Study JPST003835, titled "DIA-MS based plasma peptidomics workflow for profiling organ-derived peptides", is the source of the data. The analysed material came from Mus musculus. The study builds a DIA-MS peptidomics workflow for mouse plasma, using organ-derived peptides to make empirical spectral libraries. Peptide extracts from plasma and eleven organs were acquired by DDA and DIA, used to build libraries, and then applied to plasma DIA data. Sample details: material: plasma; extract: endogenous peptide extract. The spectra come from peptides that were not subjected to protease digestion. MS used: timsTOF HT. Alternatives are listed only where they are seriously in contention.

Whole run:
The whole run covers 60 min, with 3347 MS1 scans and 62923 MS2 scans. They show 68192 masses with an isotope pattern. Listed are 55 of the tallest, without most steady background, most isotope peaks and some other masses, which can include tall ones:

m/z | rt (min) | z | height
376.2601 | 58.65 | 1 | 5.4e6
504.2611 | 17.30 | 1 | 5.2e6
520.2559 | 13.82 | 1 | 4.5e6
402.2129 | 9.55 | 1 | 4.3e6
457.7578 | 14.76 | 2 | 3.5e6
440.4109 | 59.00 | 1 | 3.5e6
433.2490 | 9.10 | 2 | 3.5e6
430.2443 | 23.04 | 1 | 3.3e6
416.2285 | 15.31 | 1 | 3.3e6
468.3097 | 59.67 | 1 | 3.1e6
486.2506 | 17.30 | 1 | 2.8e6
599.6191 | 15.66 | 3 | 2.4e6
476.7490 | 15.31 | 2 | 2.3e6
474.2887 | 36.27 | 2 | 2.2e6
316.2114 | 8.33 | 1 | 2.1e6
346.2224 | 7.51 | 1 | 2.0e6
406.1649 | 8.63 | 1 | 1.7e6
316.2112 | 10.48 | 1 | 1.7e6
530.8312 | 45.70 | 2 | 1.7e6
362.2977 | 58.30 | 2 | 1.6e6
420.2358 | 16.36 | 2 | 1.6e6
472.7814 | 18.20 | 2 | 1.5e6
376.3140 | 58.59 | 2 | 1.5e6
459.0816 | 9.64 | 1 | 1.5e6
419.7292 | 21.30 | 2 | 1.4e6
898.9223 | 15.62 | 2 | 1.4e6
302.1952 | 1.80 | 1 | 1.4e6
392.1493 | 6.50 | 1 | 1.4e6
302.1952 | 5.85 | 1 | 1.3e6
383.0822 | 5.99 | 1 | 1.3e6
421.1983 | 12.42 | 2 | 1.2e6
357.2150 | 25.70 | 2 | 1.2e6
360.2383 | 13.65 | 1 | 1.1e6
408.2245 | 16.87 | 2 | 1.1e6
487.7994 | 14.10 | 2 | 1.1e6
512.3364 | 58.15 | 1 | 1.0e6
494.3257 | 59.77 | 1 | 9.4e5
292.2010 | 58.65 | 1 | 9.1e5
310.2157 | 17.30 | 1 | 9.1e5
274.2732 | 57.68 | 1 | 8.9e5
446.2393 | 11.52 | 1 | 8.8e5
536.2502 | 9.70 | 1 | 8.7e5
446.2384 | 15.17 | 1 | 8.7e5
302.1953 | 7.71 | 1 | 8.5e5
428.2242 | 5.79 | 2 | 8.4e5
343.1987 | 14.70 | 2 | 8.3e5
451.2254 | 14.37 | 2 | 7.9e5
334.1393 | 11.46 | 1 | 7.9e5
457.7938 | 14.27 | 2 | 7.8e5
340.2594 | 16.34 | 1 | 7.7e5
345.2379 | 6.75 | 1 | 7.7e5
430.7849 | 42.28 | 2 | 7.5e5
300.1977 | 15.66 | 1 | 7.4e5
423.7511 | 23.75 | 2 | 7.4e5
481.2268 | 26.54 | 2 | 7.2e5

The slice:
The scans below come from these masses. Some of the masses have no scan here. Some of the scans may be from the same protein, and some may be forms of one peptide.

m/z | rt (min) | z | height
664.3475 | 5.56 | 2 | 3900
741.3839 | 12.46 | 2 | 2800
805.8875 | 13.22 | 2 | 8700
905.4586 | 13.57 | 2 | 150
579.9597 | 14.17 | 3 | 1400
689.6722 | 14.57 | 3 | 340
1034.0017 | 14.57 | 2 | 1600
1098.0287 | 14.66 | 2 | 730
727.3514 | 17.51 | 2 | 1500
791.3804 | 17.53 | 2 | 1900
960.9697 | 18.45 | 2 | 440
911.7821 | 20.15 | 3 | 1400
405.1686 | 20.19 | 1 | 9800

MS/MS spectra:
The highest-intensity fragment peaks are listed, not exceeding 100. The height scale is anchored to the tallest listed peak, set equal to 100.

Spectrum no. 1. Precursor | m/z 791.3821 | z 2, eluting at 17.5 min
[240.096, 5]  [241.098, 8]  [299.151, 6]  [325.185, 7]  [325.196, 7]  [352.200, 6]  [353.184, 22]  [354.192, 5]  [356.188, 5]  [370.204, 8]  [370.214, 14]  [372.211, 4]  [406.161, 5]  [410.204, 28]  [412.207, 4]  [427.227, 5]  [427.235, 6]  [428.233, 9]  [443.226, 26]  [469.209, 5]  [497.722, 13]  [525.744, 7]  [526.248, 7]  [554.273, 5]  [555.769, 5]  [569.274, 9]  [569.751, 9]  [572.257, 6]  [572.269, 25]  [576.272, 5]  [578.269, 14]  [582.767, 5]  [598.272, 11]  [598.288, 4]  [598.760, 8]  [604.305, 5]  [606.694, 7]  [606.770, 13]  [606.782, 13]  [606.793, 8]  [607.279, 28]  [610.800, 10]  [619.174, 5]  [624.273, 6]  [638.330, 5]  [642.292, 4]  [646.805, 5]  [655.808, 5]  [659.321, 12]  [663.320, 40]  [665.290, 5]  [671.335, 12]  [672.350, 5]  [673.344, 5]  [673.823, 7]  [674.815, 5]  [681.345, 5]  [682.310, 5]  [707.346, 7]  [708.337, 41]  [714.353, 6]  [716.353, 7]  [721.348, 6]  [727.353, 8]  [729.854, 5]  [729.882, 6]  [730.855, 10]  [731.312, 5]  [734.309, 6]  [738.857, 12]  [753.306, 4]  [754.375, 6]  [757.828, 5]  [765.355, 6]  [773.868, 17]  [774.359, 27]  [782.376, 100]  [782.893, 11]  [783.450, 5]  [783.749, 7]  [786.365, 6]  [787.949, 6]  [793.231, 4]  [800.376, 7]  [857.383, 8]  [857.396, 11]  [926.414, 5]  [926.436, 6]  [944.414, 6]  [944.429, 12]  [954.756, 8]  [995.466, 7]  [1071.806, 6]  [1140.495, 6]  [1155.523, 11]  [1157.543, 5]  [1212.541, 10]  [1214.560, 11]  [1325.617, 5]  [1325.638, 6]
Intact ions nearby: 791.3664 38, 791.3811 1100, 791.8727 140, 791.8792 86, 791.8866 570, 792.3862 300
Fragment annotation: y3 +HLS 356.188; y4 +S 443.226; y5 +E 572.269; y6 +V 671.335; y7 +E 800.376; y8 +G 857.396; y9 +S 944.429; y11 +PN 1155.523; y11(2+) 578.269; y12 +G 1212.541; y12(2+) 606.782; y13 +L 1325.638; y13(2+) 663.320; y14(2+) +Q 727.353; b3 +QQL 370.204; b4 +G 427.227; b6 +PN 638.330; b8 +SG 782.376; b13(2+) 682.310; b14(2+) +L 738.857; y9-H2O 926.414; y11-NH3(2+) 569.751; y12-NH3(2+) 598.272; b2-NH3 240.096; b3-H2O 352.200; b3-NH3 353.184; b4-NH3 410.204; b7-H2O 707.346; b7-NH3 708.337; b8-NH3 765.355; b14-H2O(2+) 729.854
Peptide: QQLGPNSGEVESHLS
Match confidence: 0.99
Protein: Apolipoprotein A-IV (Apoa4, P06728)

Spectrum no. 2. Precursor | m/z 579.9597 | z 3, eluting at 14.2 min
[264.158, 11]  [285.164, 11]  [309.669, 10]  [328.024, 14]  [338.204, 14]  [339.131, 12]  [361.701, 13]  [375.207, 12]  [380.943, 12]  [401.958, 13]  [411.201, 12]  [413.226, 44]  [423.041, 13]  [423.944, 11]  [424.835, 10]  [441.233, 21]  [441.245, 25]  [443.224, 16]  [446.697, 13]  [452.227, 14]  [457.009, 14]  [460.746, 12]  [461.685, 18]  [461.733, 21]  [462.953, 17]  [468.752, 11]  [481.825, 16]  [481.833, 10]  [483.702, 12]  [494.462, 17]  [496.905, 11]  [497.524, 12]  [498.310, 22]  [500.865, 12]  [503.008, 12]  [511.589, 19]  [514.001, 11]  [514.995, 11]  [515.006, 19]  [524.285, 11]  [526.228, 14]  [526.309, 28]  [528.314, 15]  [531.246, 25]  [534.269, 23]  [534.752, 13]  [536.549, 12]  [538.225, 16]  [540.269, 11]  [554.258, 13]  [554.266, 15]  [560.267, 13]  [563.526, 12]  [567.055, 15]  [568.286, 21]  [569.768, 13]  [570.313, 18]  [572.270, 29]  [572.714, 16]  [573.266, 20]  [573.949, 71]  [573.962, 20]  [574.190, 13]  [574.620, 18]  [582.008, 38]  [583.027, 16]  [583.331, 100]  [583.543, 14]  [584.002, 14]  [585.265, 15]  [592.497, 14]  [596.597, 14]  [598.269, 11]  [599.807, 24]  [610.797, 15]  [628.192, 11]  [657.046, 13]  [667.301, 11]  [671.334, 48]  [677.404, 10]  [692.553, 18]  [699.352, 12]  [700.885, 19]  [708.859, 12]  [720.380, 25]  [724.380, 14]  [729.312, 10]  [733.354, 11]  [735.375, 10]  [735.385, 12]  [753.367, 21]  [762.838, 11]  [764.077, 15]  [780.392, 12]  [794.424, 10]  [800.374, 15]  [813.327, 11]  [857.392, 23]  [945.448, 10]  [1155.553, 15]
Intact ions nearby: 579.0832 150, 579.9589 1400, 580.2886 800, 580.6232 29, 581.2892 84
Relative to scan 1, this peptide measures about 156.11 Da heavier. Shared peaks include that scan's y4, y5, y6, y7 and y8. Moved by the same mass: that scan's b3 to 526.309 (b4 here), b4 to 583.331 (b5 here), b6 to 794.424 (b7 here).
Fragment annotation: y4 443.224; y5 +E 572.270; y6 +V 671.334; y7 +E 800.374; y8 +G 857.392; b2 +RQ 285.164; b3 +Q 413.226; b4 +L 526.309; b5 +G 583.331; b7 +PN 794.424; b8(2+) +S 441.233; b10(2+) +GE 534.269; y5-H2O 554.258; y12-NH3(2+) 598.269; b9-H2O(2+) 460.746; a4 498.310; parent-H2O(3+) 573.949
Peptide: RQQLGPNSGEVESHLS
Match confidence: 0.99
Protein: Apolipoprotein A-IV (Apoa4, P06728)

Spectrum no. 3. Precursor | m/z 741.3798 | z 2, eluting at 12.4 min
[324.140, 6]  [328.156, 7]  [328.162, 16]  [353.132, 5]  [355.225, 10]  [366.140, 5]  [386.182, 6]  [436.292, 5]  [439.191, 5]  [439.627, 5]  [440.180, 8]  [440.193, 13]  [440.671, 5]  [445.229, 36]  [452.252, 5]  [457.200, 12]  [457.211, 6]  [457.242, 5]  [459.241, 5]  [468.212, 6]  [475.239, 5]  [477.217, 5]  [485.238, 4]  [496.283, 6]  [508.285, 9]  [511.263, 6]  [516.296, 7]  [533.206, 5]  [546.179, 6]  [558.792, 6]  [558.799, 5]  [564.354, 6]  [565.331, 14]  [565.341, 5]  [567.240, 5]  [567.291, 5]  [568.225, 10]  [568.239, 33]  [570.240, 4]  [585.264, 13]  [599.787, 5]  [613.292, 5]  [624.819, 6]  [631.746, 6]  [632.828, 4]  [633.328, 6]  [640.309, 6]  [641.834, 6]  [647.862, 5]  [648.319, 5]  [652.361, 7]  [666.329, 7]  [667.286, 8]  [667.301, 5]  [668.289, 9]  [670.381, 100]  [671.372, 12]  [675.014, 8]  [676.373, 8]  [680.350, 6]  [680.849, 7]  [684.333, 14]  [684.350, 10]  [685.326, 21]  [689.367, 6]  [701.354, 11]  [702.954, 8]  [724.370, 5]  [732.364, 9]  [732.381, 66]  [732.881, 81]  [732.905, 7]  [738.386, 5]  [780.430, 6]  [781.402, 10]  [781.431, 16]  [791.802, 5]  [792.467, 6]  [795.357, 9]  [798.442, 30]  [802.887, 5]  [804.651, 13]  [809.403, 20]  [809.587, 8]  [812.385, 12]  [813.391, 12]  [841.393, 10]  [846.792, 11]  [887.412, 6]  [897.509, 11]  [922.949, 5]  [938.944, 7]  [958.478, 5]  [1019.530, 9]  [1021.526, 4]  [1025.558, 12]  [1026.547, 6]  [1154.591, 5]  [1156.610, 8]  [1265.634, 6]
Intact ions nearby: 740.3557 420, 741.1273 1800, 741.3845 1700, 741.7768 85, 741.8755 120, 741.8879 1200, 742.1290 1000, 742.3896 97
Fragment annotation: y4 445.229; y6 +PK 670.381; y7 +Q 798.442; y8 +V 897.509; y9 +Q 1025.558; y10 +E 1154.591; y11(2+) +Q 641.834; b3 +QAQ 328.162; b4 +E 457.200; b5 +Q 585.264; b6 +V 684.333; b7 +Q 812.385; y6-H2O 652.361; y7-H2O 780.430; y7-NH3 781.402; y11-NH3 1265.634; y11-H2O(2+) 632.828; y11-NH3(2+) 633.328; b4-H2O 439.191; b4-NH3 440.180; b5-NH3 568.239; b6-H2O 666.329; b6-NH3 667.301; b7-NH3 795.357; b9-H2O 1019.530; b10-H2O(2+) 558.792; b12-NH3(2+) 680.350; parent-H2O(2+) 732.381; parent-NH3(2+) 732.881; internal PKPL 436.292; internal QEQV 485.238; internal PKPLE 565.331; b12-NH3(2+) 13C 680.849; b7 13C 813.391
Peptide: QAQEQVQPKPLES
Match confidence: 0.99
Protein: Apolipoprotein A-IV (Apoa4, P06728)

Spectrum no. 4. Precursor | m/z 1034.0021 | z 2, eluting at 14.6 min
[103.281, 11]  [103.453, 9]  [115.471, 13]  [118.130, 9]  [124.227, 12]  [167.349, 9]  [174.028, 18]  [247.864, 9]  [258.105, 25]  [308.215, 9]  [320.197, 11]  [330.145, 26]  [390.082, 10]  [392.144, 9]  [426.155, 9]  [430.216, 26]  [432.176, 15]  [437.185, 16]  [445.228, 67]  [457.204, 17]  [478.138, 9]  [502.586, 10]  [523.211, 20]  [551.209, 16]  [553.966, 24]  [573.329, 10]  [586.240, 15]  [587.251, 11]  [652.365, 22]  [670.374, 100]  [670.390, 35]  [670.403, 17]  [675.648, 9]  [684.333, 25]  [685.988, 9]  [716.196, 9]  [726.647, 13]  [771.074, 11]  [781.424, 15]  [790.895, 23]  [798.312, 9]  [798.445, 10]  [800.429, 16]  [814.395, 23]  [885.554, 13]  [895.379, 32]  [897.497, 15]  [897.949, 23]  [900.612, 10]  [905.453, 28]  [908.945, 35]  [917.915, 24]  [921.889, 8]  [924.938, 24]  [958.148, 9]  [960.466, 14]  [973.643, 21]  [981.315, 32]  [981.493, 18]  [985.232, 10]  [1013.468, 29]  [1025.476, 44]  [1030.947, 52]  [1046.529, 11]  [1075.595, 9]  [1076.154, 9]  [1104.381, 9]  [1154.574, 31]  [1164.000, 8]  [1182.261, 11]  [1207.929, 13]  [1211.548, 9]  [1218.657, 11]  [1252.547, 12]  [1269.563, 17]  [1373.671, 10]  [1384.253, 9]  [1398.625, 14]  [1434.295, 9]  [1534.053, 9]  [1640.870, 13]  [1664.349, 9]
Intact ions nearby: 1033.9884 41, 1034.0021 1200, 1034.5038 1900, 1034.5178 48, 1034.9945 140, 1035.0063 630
Relative to scan 3, the neutral mass is about 585.24 Da heavier. Shared peaks include that scan's y4, y6, y7 and y8. Moved by the same mass: scan 3's b6 to 1269.563 (b11 here).
Fragment annotation: y4 445.228; y5 +K 573.329; y6 +P 670.374; y7 +Q 798.445; y8 +V 897.497; y16(2+) 905.453; b2 +EQ 258.105; b4 +AQ 457.204; b5 +E 586.240; b11 1269.563; b17(2+) 981.493; y6-H2O 652.365; y7-NH3 781.424; y17-H2O(2+) 960.466; b8-H2O 895.379; b11-NH3 1252.547; parent-NH3(2+) 1025.476
Peptide: EQAQEQAQEQVQPKPLES
Match confidence: 0.98
Protein: Apolipoprotein A-IV (Apoa4, P06728)

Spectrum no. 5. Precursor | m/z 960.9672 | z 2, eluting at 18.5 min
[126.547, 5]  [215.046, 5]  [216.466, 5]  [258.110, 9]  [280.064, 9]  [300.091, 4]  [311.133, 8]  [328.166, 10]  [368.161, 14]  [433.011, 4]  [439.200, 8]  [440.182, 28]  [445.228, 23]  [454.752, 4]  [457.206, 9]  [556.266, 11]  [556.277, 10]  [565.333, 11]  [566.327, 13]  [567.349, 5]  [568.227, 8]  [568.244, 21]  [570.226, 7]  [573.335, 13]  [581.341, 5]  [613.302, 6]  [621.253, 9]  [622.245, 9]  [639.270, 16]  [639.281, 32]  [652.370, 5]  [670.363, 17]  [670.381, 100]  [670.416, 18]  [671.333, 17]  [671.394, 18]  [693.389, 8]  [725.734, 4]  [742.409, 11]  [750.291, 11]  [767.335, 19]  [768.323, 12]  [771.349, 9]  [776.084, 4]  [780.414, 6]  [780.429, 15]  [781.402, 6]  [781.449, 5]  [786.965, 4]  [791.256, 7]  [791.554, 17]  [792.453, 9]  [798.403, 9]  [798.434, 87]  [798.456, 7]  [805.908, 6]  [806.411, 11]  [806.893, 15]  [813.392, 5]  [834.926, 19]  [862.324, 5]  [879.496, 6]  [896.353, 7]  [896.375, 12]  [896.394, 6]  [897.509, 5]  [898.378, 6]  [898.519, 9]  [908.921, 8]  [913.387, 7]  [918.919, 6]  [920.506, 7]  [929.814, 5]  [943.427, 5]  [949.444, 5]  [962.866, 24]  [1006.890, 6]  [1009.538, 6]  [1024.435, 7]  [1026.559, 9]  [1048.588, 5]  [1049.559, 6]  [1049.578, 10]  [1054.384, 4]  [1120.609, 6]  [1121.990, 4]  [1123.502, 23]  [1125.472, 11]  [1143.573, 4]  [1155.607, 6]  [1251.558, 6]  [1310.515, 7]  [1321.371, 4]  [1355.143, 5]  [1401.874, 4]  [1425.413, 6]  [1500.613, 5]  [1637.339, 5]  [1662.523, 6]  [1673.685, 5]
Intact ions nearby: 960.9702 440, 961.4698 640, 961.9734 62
Relative to scan 4, this peptide measures about 146.07 Da lighter. The peaks in common include scan 4's y4, y5, y6, y7 and y8. Moved by the same mass: scan 4's b4 to 311.133 (b3 here), b11 to 1123.502 (b10 here).
Fragment annotation: y4 445.228; y5 +K 573.335; y6 +P 670.381; y7 +Q 798.434; y8 +V 897.509; y14(2+) 805.908; b3 +(pyro)-QAQ 311.133; b4 +E 440.182; b5 +Q 568.244; b6 +A 639.270; b7 +Q 767.335; b8 +E 896.375; b9 +Q 1024.435; b10 +V 1123.502; b11 +Q 1251.558; y6-H2O 652.370; y7-H2O 780.429; y7-NH3 781.402; y8-H2O 879.496; b6-H2O 621.253; b6-NH3 622.245; b7-NH3 750.291; b15-H2O(2+) 834.926; internal QE 258.110; internal AQEQ 457.206; internal PKPLE 565.333; y14(2+) 13C 806.411
Peptide: (pyro)-QAQEQAQEQVQPKPLES
Match confidence: 0.99
Protein: Apolipoprotein A-IV (Apoa4, P06728)

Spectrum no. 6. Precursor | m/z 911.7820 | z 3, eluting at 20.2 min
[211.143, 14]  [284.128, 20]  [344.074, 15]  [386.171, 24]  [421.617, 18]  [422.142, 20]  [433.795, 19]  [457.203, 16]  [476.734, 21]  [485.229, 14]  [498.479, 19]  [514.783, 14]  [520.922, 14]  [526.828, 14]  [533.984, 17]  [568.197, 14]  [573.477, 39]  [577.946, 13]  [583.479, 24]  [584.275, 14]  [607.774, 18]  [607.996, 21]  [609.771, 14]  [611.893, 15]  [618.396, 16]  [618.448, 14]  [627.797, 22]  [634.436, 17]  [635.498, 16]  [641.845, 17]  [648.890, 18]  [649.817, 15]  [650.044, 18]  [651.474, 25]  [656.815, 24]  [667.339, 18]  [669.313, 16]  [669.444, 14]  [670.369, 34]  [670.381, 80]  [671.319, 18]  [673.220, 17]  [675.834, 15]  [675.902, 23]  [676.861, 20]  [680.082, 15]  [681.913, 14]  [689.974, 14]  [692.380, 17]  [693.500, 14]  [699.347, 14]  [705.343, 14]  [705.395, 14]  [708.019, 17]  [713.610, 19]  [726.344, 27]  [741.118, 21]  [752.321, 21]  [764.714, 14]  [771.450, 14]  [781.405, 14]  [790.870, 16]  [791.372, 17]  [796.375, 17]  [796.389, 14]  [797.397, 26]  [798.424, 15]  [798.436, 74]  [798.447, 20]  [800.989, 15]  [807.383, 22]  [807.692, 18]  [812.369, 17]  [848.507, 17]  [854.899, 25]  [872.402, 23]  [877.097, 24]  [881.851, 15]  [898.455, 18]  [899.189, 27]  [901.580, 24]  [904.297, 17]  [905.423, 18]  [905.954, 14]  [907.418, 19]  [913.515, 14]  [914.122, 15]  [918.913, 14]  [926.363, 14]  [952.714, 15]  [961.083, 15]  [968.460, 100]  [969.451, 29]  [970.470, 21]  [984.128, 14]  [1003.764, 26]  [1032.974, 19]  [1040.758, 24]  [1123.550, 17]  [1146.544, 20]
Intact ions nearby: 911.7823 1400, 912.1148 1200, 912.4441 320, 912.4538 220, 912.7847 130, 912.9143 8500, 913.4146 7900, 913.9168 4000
Compared with scan 4, this peptide measures about 666.33 Da heavier. The peaks in common include that scan's y6 and y7. Moved by the same mass: that scan's b4 to 1123.550 (b10 here).
Fragment annotation: y6 670.381; y7 +Q 798.436; y11(2+) 641.845; b2 +LP 211.143; b6 667.339; b7 +E 796.389; b10 +QAQ 1123.550; y7-NH3 781.405; y14-NH3(2+) 797.397; b8-NH3 907.418
Peptide: LPEQAQEQAQEQAQEQVQPKPLES
Match confidence: 0.90
Protein: Apolipoprotein A-IV (Apoa4, P06728)

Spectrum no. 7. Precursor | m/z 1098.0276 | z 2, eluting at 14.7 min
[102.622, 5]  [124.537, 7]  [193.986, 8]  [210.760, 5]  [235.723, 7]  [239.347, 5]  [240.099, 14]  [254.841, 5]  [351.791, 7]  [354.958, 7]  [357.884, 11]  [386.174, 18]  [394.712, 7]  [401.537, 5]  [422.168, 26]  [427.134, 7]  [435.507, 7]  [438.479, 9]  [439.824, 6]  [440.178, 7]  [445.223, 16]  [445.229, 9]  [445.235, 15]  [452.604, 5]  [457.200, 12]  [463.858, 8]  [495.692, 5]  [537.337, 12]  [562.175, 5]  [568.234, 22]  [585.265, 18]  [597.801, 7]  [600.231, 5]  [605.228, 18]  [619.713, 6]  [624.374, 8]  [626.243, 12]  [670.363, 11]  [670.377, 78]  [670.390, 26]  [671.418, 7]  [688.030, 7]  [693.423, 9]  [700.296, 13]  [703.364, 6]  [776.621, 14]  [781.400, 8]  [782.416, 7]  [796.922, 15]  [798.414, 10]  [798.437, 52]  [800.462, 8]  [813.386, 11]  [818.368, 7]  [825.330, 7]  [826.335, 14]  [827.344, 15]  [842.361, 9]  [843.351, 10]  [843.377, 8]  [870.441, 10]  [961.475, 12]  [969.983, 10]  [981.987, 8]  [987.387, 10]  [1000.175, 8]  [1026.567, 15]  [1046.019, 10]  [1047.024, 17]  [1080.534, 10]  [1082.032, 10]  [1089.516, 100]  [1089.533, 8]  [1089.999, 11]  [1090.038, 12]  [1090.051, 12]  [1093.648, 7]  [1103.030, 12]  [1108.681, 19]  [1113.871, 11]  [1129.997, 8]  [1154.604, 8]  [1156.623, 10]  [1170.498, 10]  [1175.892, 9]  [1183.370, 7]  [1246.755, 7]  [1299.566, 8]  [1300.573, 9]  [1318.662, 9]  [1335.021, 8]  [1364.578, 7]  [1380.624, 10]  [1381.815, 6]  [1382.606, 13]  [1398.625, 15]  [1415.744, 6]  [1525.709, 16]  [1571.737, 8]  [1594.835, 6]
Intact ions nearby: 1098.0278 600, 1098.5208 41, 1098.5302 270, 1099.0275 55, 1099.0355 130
Relative to scan 4, this peptide measures about 128.05 Da heavier. The peaks in common include that scan's y4, y6 and y7. Moved by the same mass: that scan's b4 to 585.265 (b5 here).
Fragment annotation: y4 445.229; y6 +PK 670.377; y7 +Q 798.437; y10 +EQV 1154.604; b3 +QEQ 386.174; b4 +A 457.200; b5 +Q 585.265; b7 +EQ 842.361; b10 +AQE 1170.498; b13 +QVQ 1525.709; y7-NH3 781.400; b2-H2O 240.099; b4-NH3 440.178; b5-NH3 568.234; b7-NH3 825.330; b12-NH3 1380.624; parent-NH3(2+) 1089.516
Peptide: QEQAQEQAQEQVQPKPLES
Match confidence: 0.99
Protein: Apolipoprotein A-IV (Apoa4, P06728)

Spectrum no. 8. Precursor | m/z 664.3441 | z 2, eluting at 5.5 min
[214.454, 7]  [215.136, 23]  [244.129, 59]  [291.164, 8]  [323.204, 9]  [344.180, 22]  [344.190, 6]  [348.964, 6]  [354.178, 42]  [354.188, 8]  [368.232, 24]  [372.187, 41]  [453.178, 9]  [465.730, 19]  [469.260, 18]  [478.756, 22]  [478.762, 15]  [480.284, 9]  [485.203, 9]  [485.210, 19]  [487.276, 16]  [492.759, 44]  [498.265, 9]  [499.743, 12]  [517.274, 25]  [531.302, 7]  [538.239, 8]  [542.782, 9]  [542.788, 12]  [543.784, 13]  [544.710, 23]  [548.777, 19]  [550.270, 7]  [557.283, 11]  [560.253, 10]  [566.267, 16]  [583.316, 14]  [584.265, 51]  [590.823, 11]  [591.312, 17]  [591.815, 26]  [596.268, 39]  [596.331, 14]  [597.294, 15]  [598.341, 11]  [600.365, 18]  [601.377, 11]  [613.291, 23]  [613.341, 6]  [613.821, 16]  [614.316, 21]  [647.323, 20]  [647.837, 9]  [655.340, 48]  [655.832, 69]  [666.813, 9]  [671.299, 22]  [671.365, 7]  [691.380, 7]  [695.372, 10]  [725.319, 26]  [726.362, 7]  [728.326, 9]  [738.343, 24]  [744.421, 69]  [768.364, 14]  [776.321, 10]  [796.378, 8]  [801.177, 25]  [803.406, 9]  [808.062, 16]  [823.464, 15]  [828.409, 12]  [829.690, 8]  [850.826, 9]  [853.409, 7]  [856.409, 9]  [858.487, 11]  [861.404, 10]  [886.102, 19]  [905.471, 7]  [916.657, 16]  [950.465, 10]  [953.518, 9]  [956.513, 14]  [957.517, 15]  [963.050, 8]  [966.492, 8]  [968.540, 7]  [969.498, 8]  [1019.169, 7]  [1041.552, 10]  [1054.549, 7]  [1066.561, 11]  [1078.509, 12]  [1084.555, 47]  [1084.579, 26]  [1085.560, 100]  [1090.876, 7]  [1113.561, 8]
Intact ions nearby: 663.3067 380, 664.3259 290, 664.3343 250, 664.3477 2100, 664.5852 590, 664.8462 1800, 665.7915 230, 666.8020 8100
Fragment annotation: y2 +PQ 244.129; y3 +Q 372.187; y5 +PD 584.265; y6 +S 671.299; y7 +G 728.326; y8 +K 856.409; y9(2+) +K 492.759; y10 +E 1113.561; y10(2+) 557.283; y11(2+) +L 613.821; b2 +TL 215.136; b3 +E 344.180; b5 +KK 600.365; b7 +GS 744.421; b9 +PD 956.513; b9(2+) 478.756; b10 +Q 1084.555; b10(2+) 542.788; b11(2+) +P 591.312; y3-H2O 354.178; y5-H2O 566.267; y9-H2O 966.492; y10-NH3(2+) 548.777; b8-H2O 823.464; b10-H2O 1066.561; parent-H2O(2+) 655.340; parent-NH3(2+) 655.832; b9 13C 957.517
Peptide: TLEKKGSPDQPQ
Match confidence: 0.99
Protein: Apolipoprotein A-IV (Apoa4, P06728)

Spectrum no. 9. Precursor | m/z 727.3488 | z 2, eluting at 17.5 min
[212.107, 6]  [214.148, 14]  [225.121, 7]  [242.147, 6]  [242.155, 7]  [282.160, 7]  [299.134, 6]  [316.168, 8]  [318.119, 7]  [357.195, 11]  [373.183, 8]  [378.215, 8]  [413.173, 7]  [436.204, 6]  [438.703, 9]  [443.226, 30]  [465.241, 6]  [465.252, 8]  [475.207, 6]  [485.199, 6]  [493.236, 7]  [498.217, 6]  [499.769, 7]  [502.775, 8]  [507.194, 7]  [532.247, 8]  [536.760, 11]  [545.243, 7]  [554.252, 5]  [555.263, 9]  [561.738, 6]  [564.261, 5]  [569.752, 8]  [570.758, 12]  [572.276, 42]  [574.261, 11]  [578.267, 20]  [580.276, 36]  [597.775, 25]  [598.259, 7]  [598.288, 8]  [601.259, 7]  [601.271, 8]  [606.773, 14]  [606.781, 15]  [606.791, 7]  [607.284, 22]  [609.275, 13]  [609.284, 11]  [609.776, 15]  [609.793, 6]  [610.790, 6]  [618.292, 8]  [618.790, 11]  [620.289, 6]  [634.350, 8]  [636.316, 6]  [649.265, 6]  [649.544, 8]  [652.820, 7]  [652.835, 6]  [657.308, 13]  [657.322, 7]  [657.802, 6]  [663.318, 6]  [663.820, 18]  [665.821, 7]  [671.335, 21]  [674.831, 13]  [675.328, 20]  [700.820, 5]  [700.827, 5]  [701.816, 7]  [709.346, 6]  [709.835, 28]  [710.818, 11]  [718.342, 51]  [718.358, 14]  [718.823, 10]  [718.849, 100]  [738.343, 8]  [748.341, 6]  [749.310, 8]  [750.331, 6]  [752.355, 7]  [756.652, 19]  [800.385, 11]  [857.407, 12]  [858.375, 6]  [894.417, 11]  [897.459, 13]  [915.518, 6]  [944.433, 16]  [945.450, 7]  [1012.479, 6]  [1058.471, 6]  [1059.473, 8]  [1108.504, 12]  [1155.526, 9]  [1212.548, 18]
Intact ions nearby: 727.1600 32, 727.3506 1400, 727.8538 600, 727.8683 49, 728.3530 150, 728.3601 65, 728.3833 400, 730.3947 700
Relative to scan 1, the neutral mass is about 128.07 Da lighter. Recurring here: scan 1's y7, y8, y9, y11, y11(2+), y12, y12(2+) and y13(2+). Moved by the same mass, divided by the ion's charge: that scan's b13(2+) to 618.292 (b12(2+) here), b14(2+) to 674.831 (b13(2+) here).
Fragment annotation: y4 443.226; y5 +E 572.276; y6 +V 671.335; y7 +E 800.385; y8 +G 857.407; y9 +S 944.433; y10 +N 1058.471; y11 +P 1155.526; y11(2+) 578.267; y12 +G 1212.548; y12(2+) 606.781; y13(2+) +L 663.318; b2 +QL 242.147; b12(2+) 618.292; b13(2+) +L 674.831; y5-H2O 554.252; y11-NH3(2+) 569.752; y12-H2O(2+) 597.775; y12-NH3(2+) 598.259; b2-NH3 225.121; b4-H2O 378.215; b5-NH3 493.236; b6-NH3 580.276; b7-H2O 636.316; b12-H2O(2+) 609.284; b12-NH3(2+) 609.776; b13-H2O(2+) 665.821; parent-H2O(2+) 718.342; parent-NH3(2+) 718.849; internal PNS 299.134; internal PNSGE 485.199; y12(2+) 13C 607.284; b12(2+) 13C 618.790; b13(2+) 13C 675.328; y10 13C 1059.473
Peptide: QLGPNSGEVESHLS
Match confidence: 0.99
Protein: Apolipoprotein A-IV (Apoa4, P06728)

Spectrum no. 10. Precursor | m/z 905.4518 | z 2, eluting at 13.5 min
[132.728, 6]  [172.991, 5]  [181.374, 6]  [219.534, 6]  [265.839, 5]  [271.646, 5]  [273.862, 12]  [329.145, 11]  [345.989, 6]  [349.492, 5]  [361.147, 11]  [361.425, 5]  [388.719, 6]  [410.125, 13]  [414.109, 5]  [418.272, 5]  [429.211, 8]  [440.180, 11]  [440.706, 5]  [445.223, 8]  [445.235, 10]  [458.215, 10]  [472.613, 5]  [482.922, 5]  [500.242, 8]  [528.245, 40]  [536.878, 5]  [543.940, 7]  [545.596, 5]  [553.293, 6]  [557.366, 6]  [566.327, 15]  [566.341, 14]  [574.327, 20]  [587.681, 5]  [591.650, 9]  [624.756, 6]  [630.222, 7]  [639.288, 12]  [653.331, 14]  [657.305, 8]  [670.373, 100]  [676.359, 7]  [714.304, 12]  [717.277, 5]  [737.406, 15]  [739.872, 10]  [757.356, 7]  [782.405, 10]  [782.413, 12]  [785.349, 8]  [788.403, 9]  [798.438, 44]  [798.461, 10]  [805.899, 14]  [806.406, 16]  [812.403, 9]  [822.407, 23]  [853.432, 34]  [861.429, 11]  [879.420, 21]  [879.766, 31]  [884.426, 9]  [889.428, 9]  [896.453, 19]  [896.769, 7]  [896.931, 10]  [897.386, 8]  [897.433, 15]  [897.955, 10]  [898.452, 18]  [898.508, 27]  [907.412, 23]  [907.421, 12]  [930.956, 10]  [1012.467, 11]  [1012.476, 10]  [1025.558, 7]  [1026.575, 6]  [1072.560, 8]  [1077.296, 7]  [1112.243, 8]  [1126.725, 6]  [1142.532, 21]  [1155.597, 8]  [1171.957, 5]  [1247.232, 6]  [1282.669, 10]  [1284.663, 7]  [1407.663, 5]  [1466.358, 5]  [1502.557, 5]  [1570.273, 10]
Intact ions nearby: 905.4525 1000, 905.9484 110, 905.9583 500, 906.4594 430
Against scan 4, this peptide measures about 257.10 Da lighter. Recurring here: that scan's y4, y6 and y7. Moved by the same mass: scan 4's b5 to 329.145 (b3 here), b11 to 1012.467 (b9 here).
Fragment annotation: y4 445.235; y6 +PK 670.373; y7 +Q 798.438; y9 +QV 1025.558; y11 +QE 1282.669; y14(2+) +EQA 805.899; b3 +AQE 329.145; b5 +QA 528.245; b7 +QE 785.349; b9 +QV 1012.467; b14(2+) 788.403; y15-NH3(2+) 861.429; b4-NH3 440.180; a5 500.242; parent-H2O(2+) 896.453; parent-NH3(2+) 896.931; y14(2+) 13C 806.406; parent-NH3(2+) 13C 897.433
Peptide: AQEQAQEQVQPKPLES
Match confidence: 0.99
Protein: Apolipoprotein A-IV (Apoa4, P06728)

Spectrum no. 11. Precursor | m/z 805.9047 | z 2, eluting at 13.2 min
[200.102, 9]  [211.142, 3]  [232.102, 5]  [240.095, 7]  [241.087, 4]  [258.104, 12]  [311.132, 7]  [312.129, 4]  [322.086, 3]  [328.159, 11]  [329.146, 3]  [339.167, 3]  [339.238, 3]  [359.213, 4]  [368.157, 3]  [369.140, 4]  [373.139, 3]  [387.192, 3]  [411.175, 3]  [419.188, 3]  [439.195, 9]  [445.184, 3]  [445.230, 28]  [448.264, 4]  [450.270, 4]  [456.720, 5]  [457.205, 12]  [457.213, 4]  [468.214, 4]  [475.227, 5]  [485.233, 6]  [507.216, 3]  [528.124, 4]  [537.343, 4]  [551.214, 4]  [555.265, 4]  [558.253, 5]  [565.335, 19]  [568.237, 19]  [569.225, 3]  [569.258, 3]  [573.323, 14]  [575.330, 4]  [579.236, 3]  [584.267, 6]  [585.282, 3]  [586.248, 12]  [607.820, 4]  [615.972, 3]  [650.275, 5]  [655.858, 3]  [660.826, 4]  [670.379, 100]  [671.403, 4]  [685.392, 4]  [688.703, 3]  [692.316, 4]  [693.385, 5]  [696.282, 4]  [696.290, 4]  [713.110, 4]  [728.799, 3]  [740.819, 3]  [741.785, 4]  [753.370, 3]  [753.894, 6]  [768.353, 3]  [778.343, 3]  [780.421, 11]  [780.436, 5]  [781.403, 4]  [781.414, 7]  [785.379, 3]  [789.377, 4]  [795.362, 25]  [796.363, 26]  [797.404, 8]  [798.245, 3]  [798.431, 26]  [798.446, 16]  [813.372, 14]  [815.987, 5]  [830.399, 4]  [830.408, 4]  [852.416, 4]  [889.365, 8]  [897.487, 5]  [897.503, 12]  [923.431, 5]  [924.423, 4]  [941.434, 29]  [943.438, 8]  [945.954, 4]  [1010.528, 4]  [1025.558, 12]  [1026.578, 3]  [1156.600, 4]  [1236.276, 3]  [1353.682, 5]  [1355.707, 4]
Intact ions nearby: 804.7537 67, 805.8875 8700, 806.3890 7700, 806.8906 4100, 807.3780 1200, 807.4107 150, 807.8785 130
Compared with scan 3, the neutral mass is about 129.05 Da heavier. Shared peaks include scan 3's y4, y6, y7, y8 and y9. Shifted by that mass: that scan's b3 to 457.205 (b4 here), b4 to 586.248 (b5 here), b6 to 813.372 (b7 here), b7 to 941.434 (b8 here).
Fragment annotation: y4 445.230; y5 +K 573.323; y6 +P 670.379; y7 +Q 798.431; y8 +V 897.503; y9 +Q 1025.558; y12 +AQE 1353.682; b2 +EQ 258.104; b3 +A 329.146; b4 +Q 457.205; b5 +E 586.248; b7 +QV 813.372; b8 +Q 941.434; b13(2+) 753.370; y7-H2O 780.421; y7-NH3 781.414; b2-H2O 240.095; b3-H2O 311.132; b4-H2O 439.195; b5-H2O 568.237; b5-NH3 569.225; b6-H2O 696.290; b7-H2O 795.362; b7-NH3 796.363; b8-H2O 923.431; b8-NH3 924.423; a5 558.253; a7 785.379; parent-NH3(2+) 797.404; internal QA 200.102; internal PL 211.142; internal QAQ 328.159; internal KPL 339.238; internal QEQV 485.233; internal PKPLE 565.335
Peptide: EQAQEQVQPKPLES
Match confidence: 0.99
Protein: Apolipoprotein A-IV (Apoa4, P06728)

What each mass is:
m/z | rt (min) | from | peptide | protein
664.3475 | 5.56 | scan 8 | TLEKKGSPDQPQ | Apoa4
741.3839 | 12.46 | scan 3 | QAQEQVQPKPLES | Apoa4
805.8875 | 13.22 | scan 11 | EQAQEQVQPKPLES | Apoa4
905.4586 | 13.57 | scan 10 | AQEQAQEQVQPKPLES | Apoa4
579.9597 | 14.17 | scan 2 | RQQLGPNSGEVESHLS | Apoa4
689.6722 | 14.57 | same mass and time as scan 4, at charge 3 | EQAQEQAQEQVQPKPLES | Apoa4
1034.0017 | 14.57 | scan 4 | EQAQEQAQEQVQPKPLES | Apoa4
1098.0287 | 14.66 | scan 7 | QEQAQEQAQEQVQPKPLES | Apoa4
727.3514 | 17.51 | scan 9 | QLGPNSGEVESHLS | Apoa4
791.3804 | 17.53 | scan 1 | QQLGPNSGEVESHLS | Apoa4
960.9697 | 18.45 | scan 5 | (pyro)-QAQEQAQEQVQPKPLES | Apoa4
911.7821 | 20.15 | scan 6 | LPEQAQEQAQEQAQEQVQPKPLES | Apoa4
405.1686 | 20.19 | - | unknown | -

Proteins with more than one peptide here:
- Scans 1, 2, 3, 4, 5, 6, 7, 8, 9, 10 and 11: 11 peptides of Apolipoprotein A-IV (Apoa4, P06728). These scans cover residues 326-341, 357-368 and 372-395 of its 395 residues.